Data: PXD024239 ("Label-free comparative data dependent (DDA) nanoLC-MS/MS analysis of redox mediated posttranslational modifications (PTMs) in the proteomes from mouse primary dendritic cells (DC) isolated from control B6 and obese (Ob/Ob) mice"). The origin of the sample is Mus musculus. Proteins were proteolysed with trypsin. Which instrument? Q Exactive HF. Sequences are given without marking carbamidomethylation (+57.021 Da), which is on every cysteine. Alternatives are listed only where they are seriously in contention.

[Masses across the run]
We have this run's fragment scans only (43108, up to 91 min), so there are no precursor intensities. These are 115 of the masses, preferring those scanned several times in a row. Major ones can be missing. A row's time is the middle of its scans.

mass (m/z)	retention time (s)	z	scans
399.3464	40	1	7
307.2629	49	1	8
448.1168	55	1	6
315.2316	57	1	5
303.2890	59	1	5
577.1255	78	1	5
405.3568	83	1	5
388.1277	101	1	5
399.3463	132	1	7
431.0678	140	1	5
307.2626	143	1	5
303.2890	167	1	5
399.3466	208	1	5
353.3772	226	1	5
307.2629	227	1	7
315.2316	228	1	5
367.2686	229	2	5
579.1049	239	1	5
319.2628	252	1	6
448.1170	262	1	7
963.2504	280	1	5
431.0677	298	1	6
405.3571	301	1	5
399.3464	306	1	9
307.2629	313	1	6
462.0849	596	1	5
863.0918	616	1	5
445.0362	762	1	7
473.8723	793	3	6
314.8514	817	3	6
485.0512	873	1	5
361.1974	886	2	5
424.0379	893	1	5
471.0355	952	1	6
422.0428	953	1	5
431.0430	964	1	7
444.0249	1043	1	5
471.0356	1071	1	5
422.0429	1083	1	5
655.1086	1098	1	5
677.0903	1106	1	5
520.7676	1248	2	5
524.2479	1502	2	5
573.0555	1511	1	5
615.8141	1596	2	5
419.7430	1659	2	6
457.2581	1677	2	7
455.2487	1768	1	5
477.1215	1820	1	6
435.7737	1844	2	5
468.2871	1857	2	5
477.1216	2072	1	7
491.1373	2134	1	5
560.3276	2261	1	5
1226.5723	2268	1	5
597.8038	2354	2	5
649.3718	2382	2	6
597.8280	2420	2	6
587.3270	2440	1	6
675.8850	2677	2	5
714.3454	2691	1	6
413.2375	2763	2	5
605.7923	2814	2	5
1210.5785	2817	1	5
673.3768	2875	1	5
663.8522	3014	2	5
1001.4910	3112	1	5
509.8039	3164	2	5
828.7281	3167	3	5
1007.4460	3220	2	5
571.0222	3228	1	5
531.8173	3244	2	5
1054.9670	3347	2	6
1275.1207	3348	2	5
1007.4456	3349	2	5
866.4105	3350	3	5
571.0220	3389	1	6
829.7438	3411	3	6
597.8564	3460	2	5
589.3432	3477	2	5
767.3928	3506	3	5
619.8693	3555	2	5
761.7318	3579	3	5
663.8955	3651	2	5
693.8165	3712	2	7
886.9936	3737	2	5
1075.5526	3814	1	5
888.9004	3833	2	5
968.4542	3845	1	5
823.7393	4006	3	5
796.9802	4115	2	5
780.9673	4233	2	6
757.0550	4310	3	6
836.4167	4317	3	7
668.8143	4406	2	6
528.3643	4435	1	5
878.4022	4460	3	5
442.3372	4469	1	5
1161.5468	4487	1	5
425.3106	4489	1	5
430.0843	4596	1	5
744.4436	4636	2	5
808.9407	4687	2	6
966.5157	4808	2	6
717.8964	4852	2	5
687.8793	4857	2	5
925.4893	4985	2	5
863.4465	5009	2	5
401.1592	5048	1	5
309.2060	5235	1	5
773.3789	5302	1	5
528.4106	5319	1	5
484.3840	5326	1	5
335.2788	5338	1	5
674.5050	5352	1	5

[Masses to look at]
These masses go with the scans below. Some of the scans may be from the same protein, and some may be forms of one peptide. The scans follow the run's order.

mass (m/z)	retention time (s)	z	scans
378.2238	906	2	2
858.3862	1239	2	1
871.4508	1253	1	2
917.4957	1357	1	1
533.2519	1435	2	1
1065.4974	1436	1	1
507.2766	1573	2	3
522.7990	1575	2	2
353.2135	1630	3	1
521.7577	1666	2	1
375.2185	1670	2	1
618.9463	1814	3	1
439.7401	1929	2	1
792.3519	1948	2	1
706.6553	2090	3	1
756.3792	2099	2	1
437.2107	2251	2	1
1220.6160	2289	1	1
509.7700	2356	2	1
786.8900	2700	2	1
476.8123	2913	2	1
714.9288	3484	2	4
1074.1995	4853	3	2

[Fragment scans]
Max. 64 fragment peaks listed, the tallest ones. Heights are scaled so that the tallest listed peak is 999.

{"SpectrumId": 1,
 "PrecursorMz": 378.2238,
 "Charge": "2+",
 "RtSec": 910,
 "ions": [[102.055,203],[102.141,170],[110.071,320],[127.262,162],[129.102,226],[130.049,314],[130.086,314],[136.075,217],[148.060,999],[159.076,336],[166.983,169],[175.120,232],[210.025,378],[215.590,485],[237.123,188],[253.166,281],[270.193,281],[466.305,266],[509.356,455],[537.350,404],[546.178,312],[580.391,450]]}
Interpreted peaks:
102.055	imm. E
130.049	y1-H2O
148.060	y1
253.166	b2-NH3
270.193	b2
466.305	b4
509.356	a5
537.350	b5
Proposed sequence: LRPVAAE - 98%

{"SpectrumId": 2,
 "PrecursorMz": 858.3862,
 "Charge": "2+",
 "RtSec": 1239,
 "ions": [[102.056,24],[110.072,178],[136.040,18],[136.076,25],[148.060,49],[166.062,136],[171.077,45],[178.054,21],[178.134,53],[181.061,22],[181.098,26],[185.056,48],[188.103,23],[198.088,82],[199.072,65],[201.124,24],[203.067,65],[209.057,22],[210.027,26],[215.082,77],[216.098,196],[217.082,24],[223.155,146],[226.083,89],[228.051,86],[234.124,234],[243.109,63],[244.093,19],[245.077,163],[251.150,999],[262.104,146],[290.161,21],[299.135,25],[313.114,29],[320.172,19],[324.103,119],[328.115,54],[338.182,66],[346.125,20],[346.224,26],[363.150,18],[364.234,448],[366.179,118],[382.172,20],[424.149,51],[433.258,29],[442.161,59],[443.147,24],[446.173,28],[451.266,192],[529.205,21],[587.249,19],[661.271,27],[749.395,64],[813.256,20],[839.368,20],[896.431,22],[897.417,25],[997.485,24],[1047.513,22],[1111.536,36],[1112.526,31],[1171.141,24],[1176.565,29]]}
Interpreted peaks:
102.056	imm. E
110.072	imm. H
148.060	y1
188.103	int(TN-CO)
198.088	int(TN-H2O)
201.124	int(IS)
216.098	int(TN)
223.155	a2
243.109	int(NQ)
244.093	y2-H2O
245.077	y2-NH3
251.150	b2
262.104	y2
299.135	int(PSN)
320.172	int(HIS-H2O)
338.182	int(HIS)
346.125	y3-NH3
346.224	b3-H2O
363.150	y3
364.234	b3
433.258	b4-H2O
446.173	int(PSNM[+15.9949])
451.266	b4
587.249	y5-H2O
749.395	b7
896.431	b8
997.485	b9
1111.536	b10
Proposed sequence: LHISPSNM[+15.9949]TNQNTNE - 99%

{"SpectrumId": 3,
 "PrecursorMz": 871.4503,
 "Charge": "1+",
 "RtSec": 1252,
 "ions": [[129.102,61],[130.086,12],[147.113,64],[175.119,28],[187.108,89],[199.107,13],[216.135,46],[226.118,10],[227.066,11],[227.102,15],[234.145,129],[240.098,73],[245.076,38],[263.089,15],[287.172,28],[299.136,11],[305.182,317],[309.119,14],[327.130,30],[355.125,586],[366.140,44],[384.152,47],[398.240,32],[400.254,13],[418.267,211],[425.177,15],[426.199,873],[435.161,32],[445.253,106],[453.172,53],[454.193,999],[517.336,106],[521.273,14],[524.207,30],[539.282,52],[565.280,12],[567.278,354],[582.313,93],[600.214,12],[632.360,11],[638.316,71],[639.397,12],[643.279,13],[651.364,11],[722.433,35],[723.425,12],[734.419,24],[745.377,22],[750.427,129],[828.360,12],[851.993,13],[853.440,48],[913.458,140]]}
Interpreted peaks:
129.102	y1-H2O
147.113	y1
216.135	y2-H2O
234.145	y2
240.098	b2
287.172	y3-H2O
305.182	y3
327.130	a3
355.125	b3
400.254	y4-H2O
418.267	y4
426.199	a4
454.193	b4
517.336	y5
539.282	a5
567.278	b5
632.360	y6
638.316	b6
853.440	prec-H2O
Proposed sequence: [-17.0265]-QQDVIASK - 99%

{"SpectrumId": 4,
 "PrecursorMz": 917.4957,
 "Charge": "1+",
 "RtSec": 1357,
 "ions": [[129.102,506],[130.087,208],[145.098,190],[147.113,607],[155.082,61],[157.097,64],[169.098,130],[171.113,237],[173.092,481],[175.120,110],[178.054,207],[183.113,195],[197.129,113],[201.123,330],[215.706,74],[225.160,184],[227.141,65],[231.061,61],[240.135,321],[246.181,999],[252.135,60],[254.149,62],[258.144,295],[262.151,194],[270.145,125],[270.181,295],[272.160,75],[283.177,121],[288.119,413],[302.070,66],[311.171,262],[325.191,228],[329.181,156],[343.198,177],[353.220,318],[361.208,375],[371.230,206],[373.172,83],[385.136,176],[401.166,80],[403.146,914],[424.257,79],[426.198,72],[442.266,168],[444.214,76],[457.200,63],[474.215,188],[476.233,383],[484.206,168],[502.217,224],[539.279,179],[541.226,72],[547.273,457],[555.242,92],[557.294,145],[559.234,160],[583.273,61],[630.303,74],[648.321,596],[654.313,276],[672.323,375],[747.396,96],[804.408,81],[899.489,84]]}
Interpreted peaks:
129.102	y1-H2O
145.098	int(TA-CO)
147.113	y1
155.082	int(TA-H2O)
157.097	int(GV)
171.113	b2
173.092	int(TA)
183.113	int(VT-H2O)
201.123	int(VT)
231.061	int(DD)
240.135	int(GVT-H2O)
246.181	y2
254.149	int(VTA-H2O)
258.144	int(GVT)
270.181	b3
272.160	int(VTA)
288.119	int(TAD)
329.181	int(GVTA)
343.198	y3-H2O
353.220	b4-H2O
361.208	y3
371.230	b4
401.166	int(ADDV)
403.146	int(TADD)
424.257	b5-H2O
442.266	b5
476.233	y4
539.279	b6-H2O
547.273	y5
557.294	b6
630.303	y6-H2O
648.321	y6
654.313	b7-H2O
672.323	b7
747.396	y7
804.408	y8
899.489	prec-H2O
Proposed sequence: LGVTADDVK - 99%

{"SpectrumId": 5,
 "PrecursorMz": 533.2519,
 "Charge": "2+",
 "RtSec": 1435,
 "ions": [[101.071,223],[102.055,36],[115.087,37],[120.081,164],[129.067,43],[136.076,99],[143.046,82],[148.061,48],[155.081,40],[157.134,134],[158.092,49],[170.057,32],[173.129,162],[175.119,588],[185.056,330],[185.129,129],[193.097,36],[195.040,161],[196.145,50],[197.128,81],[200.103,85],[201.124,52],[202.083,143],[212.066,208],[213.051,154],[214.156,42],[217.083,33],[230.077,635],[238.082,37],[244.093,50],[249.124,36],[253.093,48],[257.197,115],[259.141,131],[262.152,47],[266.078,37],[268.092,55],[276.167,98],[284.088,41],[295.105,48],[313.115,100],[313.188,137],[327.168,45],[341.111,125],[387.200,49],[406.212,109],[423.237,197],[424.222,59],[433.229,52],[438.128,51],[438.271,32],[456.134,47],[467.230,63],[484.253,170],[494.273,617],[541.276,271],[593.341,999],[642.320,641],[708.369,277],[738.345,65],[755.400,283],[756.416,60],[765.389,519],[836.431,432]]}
Interpreted peaks:
101.071	int(AG-CO)
120.081	imm. F
129.067	int(AG)
158.092	y1-NH3
175.119	y1
202.083	a2
212.066	b2-H2O
213.051	b2-NH3
230.077	b2
244.093	int(AGD)
249.124	int(FT)
259.141	y2-NH3
276.167	y2
284.088	b3-NH3
341.111	b4-NH3
406.212	y3-NH3
423.237	y3
456.134	b5-NH3
467.230	y9-NH3++
494.273	y4
593.341	y5
708.369	y6
765.389	y7
836.431	y8
Proposed sequence: DNAGDVAFTR - 99%

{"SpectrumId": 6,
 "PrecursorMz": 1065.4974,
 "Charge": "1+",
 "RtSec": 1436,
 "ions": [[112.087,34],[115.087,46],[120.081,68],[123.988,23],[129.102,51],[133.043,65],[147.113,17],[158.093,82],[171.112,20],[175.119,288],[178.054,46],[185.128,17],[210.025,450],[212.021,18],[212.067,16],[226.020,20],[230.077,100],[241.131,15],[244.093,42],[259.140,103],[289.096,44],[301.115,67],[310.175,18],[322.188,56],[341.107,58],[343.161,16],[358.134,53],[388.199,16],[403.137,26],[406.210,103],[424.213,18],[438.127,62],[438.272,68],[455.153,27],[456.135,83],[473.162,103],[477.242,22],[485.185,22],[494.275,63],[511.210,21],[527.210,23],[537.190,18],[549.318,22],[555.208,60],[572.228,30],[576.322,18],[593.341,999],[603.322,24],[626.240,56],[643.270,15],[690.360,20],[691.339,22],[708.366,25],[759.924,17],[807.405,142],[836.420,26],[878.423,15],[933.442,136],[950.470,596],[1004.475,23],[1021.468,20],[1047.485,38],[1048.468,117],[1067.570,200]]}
The same neutral mass as scan 5, in a different charge state and at about the same time. The peaks in common include scan 5's b2, y1, y4, y5, y6 and y8.
Interpreted peaks:
112.087	imm. R-NH3
120.081	imm. F
171.112	int(VA)
175.119	y1
230.077	b2
244.093	int(AGD)
301.115	b3
343.161	int(AGDV)
358.134	b4
455.153	b5-H2O
456.135	b5-NH3
473.162	b5
494.275	y4
555.208	b6-NH3
572.228	b6
576.322	y5-NH3
593.341	y5
626.240	b7-NH3
643.270	b7
690.360	y6-H2O
691.339	y6-NH3
708.366	y6
836.420	y8
933.442	y9-NH3
950.470	y9
1047.485	prec-H2O
1048.468	prec-NH3
Proposed sequence: DNAGDVAFTR - 99%

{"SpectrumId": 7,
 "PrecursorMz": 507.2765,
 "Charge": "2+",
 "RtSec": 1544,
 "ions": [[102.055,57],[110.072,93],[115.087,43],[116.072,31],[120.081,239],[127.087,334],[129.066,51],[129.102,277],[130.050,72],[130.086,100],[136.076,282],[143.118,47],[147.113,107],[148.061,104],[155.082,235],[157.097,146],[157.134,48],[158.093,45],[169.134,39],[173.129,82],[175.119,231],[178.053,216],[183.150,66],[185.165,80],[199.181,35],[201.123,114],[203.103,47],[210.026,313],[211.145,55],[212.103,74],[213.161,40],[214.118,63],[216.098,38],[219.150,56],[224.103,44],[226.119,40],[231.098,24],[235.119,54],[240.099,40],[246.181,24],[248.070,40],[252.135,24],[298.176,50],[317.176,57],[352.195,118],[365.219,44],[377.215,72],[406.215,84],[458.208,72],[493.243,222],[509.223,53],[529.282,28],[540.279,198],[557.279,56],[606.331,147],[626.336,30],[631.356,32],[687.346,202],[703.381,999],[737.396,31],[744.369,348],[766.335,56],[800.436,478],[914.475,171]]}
Interpreted peaks:
129.102	a2
130.086	y1-NH3
147.113	y1
157.097	b2
212.103	int(GGP)
214.118	b3
246.181	y2
252.135	int(GPP)
298.176	int(PLS)
352.195	y6++
365.219	int(GPPL)
406.215	y3
458.208	int(PLSC)
493.243	y4
557.279	int(PLSCV)
606.331	y5
703.381	y6
800.436	y7
914.475	y9
Proposed sequence: VGGPPLSCVK - 99%
Probable co-eluting peptide: DGPGFYTTR/2 at m/z 507.24, with y1 175.119, y3 377.215, y4 540.279, y5 687.346, y6 744.369

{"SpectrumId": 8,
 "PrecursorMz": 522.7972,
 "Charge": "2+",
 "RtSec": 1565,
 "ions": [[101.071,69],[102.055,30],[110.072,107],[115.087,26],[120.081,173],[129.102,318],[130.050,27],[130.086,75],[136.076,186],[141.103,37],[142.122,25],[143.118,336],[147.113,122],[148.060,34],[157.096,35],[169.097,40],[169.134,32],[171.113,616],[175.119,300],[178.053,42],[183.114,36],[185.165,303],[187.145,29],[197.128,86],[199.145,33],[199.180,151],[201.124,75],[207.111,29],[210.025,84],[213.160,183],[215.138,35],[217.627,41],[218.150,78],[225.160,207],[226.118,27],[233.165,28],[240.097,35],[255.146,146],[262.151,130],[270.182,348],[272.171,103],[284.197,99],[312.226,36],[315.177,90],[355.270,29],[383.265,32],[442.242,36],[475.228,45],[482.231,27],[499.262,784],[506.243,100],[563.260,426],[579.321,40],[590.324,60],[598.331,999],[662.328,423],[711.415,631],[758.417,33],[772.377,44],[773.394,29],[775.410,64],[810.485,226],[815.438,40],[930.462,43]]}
Interpreted peaks:
143.118	a2
171.113	b2
175.119	y1
255.146	y2-NH3
270.182	b3
272.171	y2
284.197	int(AVL)
312.226	int(VLV)
355.270	a4
383.265	b4
442.242	y4-CH4SO
499.262	y5-CH4SO
506.243	y4
563.260	y5
598.331	y6-CH4SO
662.328	y6
711.415	y7-CH4SO
775.410	y7
810.485	y8-CH4SO
Proposed sequence: VAVLVGSM[+15.9949]PR - 99%

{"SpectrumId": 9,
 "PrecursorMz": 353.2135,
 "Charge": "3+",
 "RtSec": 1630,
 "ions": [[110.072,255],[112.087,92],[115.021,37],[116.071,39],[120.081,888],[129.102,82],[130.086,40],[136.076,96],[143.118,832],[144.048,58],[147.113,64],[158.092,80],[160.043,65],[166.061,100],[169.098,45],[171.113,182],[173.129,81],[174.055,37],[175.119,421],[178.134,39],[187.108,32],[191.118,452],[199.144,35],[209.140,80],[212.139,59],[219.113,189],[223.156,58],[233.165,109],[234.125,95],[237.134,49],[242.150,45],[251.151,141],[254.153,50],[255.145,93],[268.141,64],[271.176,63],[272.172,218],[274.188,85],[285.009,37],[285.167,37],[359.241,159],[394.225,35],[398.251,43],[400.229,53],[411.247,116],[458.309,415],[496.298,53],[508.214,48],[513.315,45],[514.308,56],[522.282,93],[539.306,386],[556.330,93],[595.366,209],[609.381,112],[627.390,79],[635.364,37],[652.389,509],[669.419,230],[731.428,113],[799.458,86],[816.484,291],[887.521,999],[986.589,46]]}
Interpreted peaks:
112.087	imm. R-NH3
120.081	imm. F
143.118	a2
158.092	y1-NH3
171.113	b2
175.119	y1
191.118	int(AF-CO)
219.113	int(AF)
242.150	b3
255.145	y2-NH3
272.172	y2
285.167	int(QR)
398.251	int(LQR)
400.229	y6-NH3++
411.247	y3-NH3
539.306	y4-NH3
556.330	y4
652.389	y5-NH3
669.419	y5
799.458	y6-NH3
816.484	y6
887.521	y7
986.589	y8
Proposed sequence: AVAFLQRPR - 99%

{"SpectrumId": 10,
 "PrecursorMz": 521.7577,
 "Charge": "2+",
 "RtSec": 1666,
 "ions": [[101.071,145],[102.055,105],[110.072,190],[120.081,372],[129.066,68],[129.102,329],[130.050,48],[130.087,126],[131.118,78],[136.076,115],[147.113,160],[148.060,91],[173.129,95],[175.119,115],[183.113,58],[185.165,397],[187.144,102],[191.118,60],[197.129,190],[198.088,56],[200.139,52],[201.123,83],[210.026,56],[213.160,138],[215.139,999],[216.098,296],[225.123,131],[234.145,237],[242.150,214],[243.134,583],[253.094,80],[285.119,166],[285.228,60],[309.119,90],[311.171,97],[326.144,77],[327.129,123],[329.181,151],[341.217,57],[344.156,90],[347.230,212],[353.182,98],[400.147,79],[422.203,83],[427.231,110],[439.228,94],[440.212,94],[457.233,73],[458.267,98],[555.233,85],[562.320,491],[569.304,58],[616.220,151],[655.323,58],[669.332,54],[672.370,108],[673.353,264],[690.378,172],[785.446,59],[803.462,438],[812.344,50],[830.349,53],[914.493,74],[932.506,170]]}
Interpreted peaks:
102.055	imm. E
110.072	imm. H
130.050	y1-H2O
148.060	y1
185.165	a2
213.160	b2
285.119	y2
400.147	y3
439.228	b8-H2O++
616.220	y5
812.344	y7-H2O
830.349	y7
Proposed sequence: VLTLTDDHE - 75%

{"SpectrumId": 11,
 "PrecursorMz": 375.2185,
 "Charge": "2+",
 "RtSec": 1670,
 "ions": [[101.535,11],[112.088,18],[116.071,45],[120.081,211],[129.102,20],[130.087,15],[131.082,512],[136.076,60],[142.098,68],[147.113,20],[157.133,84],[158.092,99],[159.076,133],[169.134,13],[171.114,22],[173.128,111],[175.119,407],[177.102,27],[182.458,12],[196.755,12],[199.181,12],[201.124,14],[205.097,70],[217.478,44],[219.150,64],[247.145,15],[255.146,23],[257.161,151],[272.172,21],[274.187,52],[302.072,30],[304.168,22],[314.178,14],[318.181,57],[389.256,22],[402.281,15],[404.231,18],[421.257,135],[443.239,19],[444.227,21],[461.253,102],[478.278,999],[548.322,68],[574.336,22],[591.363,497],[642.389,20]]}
Interpreted peaks:
112.088	imm. R-NH3
120.081	imm. F
131.082	a2
158.092	y1-NH3
159.076	b2
171.114	int(IG)
175.119	y1
177.102	int(GF-CO)
205.097	int(GF)
219.150	int(FV-CO)
247.145	int(FV)
257.161	y2-NH3
274.187	y2
304.168	int(GFV)
318.181	int(IGF)
404.231	y3-NH3
421.257	y3
461.253	y4-NH3
478.278	y4
574.336	y5-NH3
591.363	y5
Proposed sequence: SAIGFVR - 99%

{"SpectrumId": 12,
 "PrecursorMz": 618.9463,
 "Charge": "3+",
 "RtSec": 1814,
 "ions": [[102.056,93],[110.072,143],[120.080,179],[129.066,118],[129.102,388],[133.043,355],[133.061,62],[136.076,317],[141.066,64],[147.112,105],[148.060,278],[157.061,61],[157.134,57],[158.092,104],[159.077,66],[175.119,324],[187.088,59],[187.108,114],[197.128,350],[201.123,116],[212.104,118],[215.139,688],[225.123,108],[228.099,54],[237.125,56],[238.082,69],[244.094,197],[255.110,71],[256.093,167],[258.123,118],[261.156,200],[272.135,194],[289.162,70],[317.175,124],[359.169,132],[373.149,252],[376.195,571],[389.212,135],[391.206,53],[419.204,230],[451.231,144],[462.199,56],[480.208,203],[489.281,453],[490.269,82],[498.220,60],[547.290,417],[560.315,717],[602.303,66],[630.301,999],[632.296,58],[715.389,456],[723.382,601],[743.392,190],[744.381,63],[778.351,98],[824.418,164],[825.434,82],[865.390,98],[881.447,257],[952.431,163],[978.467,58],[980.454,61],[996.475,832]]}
Interpreted peaks:
120.080	imm. F
129.102	y1-H2O
133.043	imm. C(cam)
147.112	y1
237.125	y5-NH3++
255.110	b2-NH3
261.156	y2
272.135	b2
359.169	int(FPN)
389.212	y4
391.206	a3
419.204	b3
490.269	y5
547.290	y6
602.303	a5
630.301	b5
715.389	a6
743.392	b6
778.351	y8
865.390	y9
952.431	y10
Proposed sequence: DRFPNLCSSCAGTGANK - 99%

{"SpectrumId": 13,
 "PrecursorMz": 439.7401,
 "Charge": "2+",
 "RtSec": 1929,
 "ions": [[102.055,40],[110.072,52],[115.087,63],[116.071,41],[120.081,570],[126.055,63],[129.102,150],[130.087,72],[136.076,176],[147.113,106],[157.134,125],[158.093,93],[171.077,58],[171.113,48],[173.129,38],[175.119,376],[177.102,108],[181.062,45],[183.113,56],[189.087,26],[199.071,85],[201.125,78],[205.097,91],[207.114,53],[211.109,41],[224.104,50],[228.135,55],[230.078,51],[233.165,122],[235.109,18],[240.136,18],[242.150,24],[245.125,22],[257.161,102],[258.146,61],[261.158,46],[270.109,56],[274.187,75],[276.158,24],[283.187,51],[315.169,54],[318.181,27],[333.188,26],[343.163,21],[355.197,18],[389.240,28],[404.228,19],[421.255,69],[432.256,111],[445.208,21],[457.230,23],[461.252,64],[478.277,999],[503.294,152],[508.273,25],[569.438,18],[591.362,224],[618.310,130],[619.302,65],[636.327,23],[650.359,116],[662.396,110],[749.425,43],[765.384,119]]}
Against scan 11, this peptide measures about 129.04 Da heavier. Recurring here: scan 11's y1, y2, y3, y4 and y5.
Interpreted peaks:
102.055	a1
120.081	imm. F
158.093	y1-NH3
171.113	int(IG)
175.119	y1
177.102	int(GF-CO)
189.087	a2
199.071	b2-H2O
205.097	int(GF)
242.150	int(AIG)
257.161	y2-NH3
270.109	b3-H2O
274.187	y2
318.181	int(IGF)
404.228	y3-NH3
421.255	y3
461.252	y4-NH3
478.277	y4
591.362	y5
662.396	y6
749.425	y7
Proposed sequence: ESAIGFVR - 99%
Probable co-eluting peptide: LNFAVASR/2 at m/z 439.25, with b2 228.135, y3 333.188, y4 432.256, y5 503.294, y6 650.359

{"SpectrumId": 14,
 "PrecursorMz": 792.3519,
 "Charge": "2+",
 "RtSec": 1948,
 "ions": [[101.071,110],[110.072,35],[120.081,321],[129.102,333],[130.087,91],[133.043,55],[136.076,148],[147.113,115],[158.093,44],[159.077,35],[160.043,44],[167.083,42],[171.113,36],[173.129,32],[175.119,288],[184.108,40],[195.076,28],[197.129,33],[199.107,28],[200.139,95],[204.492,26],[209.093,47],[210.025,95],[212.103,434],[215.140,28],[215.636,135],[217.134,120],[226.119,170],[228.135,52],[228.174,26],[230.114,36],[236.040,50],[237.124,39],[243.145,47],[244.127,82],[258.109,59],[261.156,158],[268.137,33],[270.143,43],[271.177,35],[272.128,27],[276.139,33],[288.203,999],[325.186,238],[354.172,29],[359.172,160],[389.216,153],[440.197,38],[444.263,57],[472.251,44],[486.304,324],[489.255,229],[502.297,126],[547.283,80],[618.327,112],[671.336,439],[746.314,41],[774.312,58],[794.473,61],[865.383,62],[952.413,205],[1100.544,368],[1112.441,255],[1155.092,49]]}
Compared with scan 12, the neutral mass is about 271.13 Da lighter. The peaks in common include scan 12's y1, y2, y4, y6, y9 and y10. Moved by the same mass: scan 12's b5 to 359.172 (b3 here).
Interpreted peaks:
120.081	imm. F
129.102	y1-H2O
130.087	y1-NH3
133.043	imm. C(cam)
147.113	y1
212.103	int(AGT-H2O)
217.134	a2
230.114	int(AGT)
243.145	y2-H2O
244.127	y2-NH3
261.156	y2
325.186	int(PNL)
359.172	b3
389.216	y4
444.263	a4
472.251	b4
547.283	y6
618.327	y7
865.383	y9
952.413	y10
1112.441	y11
Proposed sequence: FPNLCSSCAGTGANK - 99%

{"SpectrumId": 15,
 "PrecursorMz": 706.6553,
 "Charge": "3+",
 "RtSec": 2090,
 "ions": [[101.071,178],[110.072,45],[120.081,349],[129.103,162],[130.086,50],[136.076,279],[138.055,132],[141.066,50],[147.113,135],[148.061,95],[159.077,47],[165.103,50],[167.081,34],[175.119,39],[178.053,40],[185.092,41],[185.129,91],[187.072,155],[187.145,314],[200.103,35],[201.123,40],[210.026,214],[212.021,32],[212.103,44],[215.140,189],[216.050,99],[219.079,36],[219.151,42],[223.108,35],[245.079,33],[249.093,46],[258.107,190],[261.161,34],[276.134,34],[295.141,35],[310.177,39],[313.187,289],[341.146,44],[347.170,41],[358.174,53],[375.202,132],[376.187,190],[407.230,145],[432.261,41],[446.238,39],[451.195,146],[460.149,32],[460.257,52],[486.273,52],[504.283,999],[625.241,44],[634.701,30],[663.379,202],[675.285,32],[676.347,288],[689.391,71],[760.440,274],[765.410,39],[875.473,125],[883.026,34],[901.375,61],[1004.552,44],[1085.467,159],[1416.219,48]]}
Interpreted peaks:
120.081	imm. F
129.103	y1-H2O
130.086	y1-NH3
136.076	imm. Y
147.113	y1
159.077	a2
187.072	b2
258.107	b3
310.177	y2
341.146	b4-CH4SO
358.174	int(PPY)
407.230	y3
486.273	y4-H2O
504.283	y4
689.391	y6
760.440	y7
875.473	y8
Proposed sequence: ADAM[+15.9949]TLDGGTM[+15.9949]FDAGKPPYK - 90%

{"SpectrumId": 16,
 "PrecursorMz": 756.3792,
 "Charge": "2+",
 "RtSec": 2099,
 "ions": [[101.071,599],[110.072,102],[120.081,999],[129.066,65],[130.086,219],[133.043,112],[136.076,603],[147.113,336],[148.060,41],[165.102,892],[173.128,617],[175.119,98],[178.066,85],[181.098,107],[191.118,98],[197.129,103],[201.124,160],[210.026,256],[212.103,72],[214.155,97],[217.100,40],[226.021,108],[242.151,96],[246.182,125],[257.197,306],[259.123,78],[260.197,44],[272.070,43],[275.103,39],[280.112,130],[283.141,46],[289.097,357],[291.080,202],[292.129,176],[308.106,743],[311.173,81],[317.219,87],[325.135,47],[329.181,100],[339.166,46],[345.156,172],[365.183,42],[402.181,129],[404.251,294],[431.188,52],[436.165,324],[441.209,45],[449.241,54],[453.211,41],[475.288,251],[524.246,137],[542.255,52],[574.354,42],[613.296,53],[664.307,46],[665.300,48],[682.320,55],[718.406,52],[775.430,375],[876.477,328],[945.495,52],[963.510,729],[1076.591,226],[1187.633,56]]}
Interpreted peaks:
101.071	imm. Q
120.081	imm. F
130.086	y1-NH3
133.043	imm. C(cam)
147.113	y1
173.128	int(LS-CO)
201.124	int(LS)
214.155	int(QL-CO)
242.151	int(QL)
246.182	y2
280.112	a2
289.097	int(CQ)
308.106	b2
311.173	int(QLS-H2O)
317.219	y3
329.181	int(QLS)
402.181	int(CQL)
404.251	y4
436.165	b3
475.288	y5
574.354	y6
718.406	y8
775.430	y9
876.477	y10
945.495	y11-H2O
963.510	y11
1076.591	y12
1187.633	y13-NH3
Proposed sequence: FCQLSTGGSVASAVK - 99%

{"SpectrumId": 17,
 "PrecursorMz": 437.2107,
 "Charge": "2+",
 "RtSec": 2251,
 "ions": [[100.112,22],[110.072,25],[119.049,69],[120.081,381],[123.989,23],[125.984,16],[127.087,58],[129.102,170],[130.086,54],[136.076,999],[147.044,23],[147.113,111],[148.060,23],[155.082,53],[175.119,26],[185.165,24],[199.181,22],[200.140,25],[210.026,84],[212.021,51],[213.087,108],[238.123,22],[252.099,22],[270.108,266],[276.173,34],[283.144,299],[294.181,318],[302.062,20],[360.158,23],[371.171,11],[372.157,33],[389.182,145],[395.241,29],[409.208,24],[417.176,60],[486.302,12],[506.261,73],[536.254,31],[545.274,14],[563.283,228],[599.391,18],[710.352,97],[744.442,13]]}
Interpreted peaks:
120.081	imm. F
127.087	int(GP-CO)
129.102	y1-H2O
130.086	y1-NH3
136.076	imm. Y
147.113	y1
155.082	int(GP)
213.087	int(PD)
270.108	int(GPD)
276.173	y2-H2O
283.144	a2
294.181	y2
360.158	int(PDF)
409.208	y3
417.176	int(FGPD)
506.261	y4
545.274	y5-H2O
563.283	y5
710.352	y6
Proposed sequence: YFGPDFK - 99%

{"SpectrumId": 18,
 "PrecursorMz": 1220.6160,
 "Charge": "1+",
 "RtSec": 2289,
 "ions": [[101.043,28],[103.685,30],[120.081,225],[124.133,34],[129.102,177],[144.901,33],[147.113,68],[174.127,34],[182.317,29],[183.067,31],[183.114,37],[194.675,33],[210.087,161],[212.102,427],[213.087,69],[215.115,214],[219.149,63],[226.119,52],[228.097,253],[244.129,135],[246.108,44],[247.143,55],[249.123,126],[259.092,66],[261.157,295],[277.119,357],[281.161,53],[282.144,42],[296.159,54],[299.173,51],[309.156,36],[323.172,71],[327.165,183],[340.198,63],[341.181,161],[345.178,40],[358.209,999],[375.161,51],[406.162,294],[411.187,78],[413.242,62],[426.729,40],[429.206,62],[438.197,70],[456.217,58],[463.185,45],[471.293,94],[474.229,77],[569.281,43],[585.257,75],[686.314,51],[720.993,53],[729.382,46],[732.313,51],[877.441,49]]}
Interpreted peaks:
120.081	imm. F
129.102	y1-H2O
147.113	y1
246.108	b3
261.157	y2
340.198	y3-H2O
345.178	b4
358.209	y3
406.162	int(FEE)
471.293	y4
474.229	b5-H2O
729.382	y6
732.313	b7-H2O
Proposed sequence: GSTVFEELPNK - 99%

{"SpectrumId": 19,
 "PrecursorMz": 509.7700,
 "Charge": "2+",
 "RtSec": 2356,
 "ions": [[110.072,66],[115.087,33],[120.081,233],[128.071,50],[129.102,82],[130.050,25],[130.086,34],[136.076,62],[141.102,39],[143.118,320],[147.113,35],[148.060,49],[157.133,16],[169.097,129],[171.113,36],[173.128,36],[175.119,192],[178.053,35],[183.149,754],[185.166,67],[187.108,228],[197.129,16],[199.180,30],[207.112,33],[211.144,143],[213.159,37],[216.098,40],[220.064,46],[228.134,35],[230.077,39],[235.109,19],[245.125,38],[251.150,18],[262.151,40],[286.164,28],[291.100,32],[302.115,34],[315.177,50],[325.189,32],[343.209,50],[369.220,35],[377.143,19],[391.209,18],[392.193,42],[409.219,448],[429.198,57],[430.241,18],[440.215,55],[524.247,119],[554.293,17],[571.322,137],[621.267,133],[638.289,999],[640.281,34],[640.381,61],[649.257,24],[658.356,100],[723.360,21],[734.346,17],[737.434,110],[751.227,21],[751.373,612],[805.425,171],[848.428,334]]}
Interpreted peaks:
120.081	imm. F
143.118	a2
171.113	b2
175.119	y1
183.149	int(LP-CO)
207.112	int(FS-CO)
211.144	int(LP)
228.134	int(IN)
230.077	int(ND)
235.109	int(FS)
245.125	y2-NH3
262.151	y2
325.189	int(PIN)
377.143	int(NDF)
391.209	y3-H2O
392.193	y3-NH3
409.219	y3
440.215	int(PIND)
524.247	y4
621.267	y5-NH3
638.289	y5
734.346	y6-NH3
751.373	y6
848.428	y7
Proposed sequence: GLPINDFSR - 99%

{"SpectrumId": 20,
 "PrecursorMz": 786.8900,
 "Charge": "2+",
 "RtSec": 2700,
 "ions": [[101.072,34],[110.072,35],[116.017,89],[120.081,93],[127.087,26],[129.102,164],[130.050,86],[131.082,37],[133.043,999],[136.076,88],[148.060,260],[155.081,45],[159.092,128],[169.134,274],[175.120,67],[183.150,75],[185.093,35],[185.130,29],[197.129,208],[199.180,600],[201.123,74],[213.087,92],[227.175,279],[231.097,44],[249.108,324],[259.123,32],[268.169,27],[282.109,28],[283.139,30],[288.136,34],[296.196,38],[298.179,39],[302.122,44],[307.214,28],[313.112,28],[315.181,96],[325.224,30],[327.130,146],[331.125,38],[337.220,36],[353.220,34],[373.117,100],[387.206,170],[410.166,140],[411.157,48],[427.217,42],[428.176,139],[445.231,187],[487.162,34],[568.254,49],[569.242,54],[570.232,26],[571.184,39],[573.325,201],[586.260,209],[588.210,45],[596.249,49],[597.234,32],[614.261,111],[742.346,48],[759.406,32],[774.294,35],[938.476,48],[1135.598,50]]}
Interpreted peaks:
130.050	y1-H2O
133.043	imm. C(cam)
148.060	y1
159.092	imm. W
199.180	a2
227.175	b2
231.097	y2-H2O
249.108	y2
313.112	int(DNT-H2O)
325.224	int(KPV)
327.130	int(PDN)
331.125	int(DNT)
373.117	int(CPD)
387.206	b3
427.217	y4-H2O
428.176	int(PDNT)
445.231	y4
487.162	int(CPDN)
573.325	y5
759.406	y6
Proposed sequence: LLCPDNTWKPVTE - 99%

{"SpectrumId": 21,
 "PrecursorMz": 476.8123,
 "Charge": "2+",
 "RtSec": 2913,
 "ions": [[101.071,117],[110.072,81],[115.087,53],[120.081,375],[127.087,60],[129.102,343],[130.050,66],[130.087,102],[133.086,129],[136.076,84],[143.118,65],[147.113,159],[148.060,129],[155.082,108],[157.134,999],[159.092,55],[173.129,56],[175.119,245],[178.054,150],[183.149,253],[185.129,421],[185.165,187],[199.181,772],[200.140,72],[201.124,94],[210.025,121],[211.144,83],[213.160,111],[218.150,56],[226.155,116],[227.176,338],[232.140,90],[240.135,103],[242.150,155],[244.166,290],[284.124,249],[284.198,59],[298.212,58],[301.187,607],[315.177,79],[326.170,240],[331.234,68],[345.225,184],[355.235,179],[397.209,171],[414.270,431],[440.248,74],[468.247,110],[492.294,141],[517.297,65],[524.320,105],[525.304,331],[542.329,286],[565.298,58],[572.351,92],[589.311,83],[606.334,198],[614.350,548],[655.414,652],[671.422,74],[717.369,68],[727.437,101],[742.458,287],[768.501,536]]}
Interpreted peaks:
101.071	imm. Q
129.102	y1-H2O
130.087	y1-NH3
147.113	y1
157.134	a2
185.129	b2
226.155	y2-H2O
244.166	y2
298.212	b3
301.187	y3
355.235	int(LIQ)
414.270	y4
525.304	y5-NH3
542.329	y5
655.414	y6
768.501	y7
Proposed sequence: ALLIQIGPK - 99%

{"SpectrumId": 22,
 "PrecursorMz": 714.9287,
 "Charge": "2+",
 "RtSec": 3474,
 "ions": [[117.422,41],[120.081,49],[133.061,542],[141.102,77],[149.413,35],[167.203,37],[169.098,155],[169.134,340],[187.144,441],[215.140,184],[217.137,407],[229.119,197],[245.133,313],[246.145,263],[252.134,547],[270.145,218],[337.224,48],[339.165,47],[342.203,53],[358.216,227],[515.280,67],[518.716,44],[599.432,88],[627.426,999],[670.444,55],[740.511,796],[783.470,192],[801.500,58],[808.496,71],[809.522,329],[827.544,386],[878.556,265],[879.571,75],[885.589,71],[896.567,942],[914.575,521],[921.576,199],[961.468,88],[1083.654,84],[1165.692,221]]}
Interpreted peaks: -
Proposed sequence: no peptide assigned

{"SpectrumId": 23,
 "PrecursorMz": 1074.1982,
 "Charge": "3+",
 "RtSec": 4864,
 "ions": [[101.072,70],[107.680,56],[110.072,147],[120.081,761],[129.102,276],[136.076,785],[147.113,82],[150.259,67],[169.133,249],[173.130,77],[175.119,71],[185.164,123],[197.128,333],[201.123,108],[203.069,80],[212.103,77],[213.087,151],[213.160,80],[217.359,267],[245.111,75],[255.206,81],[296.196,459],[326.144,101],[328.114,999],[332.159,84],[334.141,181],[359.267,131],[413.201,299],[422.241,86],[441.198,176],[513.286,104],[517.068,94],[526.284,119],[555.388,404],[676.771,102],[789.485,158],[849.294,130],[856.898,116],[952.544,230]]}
Interpreted peaks:
120.081	imm. F
129.102	y1-H2O
136.076	imm. Y
147.113	y1
296.196	int(PVV)
328.114	int(PDD)
332.159	int(SFP)
334.141	b3
359.267	y3
441.198	int(PDDL)
555.388	y5
789.485	y7
952.544	y8
Proposed sequence: GEFVSM[+15.9949]GVISDGNSYGVPDDLLYSFPVVIK - 60%

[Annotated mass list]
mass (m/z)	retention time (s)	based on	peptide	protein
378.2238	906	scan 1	LRPVAAE	Ltf
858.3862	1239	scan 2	LHISPSNM[+15.9949]TNQNTNE	Hdac1
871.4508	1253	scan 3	[-17.0265]-QQDVIASK	Ltf
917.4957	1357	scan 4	LGVTADDVK	Mdh1
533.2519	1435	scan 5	DNAGDVAFTR	Ltf
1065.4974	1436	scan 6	DNAGDVAFTR	Ltf
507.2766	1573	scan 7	VGGPPLSCVK	Ltf
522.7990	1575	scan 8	VAVLVGSM[+15.9949]PR	Mdh1
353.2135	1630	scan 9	AVAFLQRPR	Gart
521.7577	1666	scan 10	VLTLTDDHE (uncertain)	Ppm1g, if the peptide is right
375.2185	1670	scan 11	SAIGFVR	Ltf
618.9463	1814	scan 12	DRFPNLCSSCAGTGANK	Ltf
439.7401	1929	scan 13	ESAIGFVR	Ltf
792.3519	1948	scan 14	FPNLCSSCAGTGANK	Ltf
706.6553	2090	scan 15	ADAM[+15.9949]TLDGGTM[+15.9949]FDAGKPPYK	Ltf
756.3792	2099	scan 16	FCQLSTGGSVASAVK	Hdac1
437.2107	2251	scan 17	YFGPDFK	Hdac1 (or a close relative)
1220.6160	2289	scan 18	GSTVFEELPNK	Ltf
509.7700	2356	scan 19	GLPINDFSR	Mdh1
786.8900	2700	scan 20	LLCPDNTWKPVTE	Ltf
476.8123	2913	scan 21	ALLIQIGPK	Msh2
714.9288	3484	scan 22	not assigned	-
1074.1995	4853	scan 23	GEFVSM[+15.9949]GVISDGNSYGVPDDLLYSFPVVIK (uncertain)	Mdh1, if the peptide is right

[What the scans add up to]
- Scans 1, 3, 5, 6, 7, 11, 12, 13, 14, 15, 18 and 20: 11 peptides of Lactotransferrin (Ltf, P08071). These scans cover residues 47-56, 72-98, 182-198, 219-239, 247-259, 320-327 and 353-360 of its 707 residues.
- Scans 2, 16 and 17: 3 peptides of Histone deacetylase 1 (Hdac1, O09106). These scans cover residues 109-123 and 336-357 of its 482 residues. 1 of the peptides could also come from a close relative.
- Scans 4, 8 and 19: 3 peptides of Malate dehydrogenase, cytoplasmic (Mdh1, P14152). These scans cover residues 83-92, 171-179 and 302-310 of its 334 residues. Scan 23 may belong here too.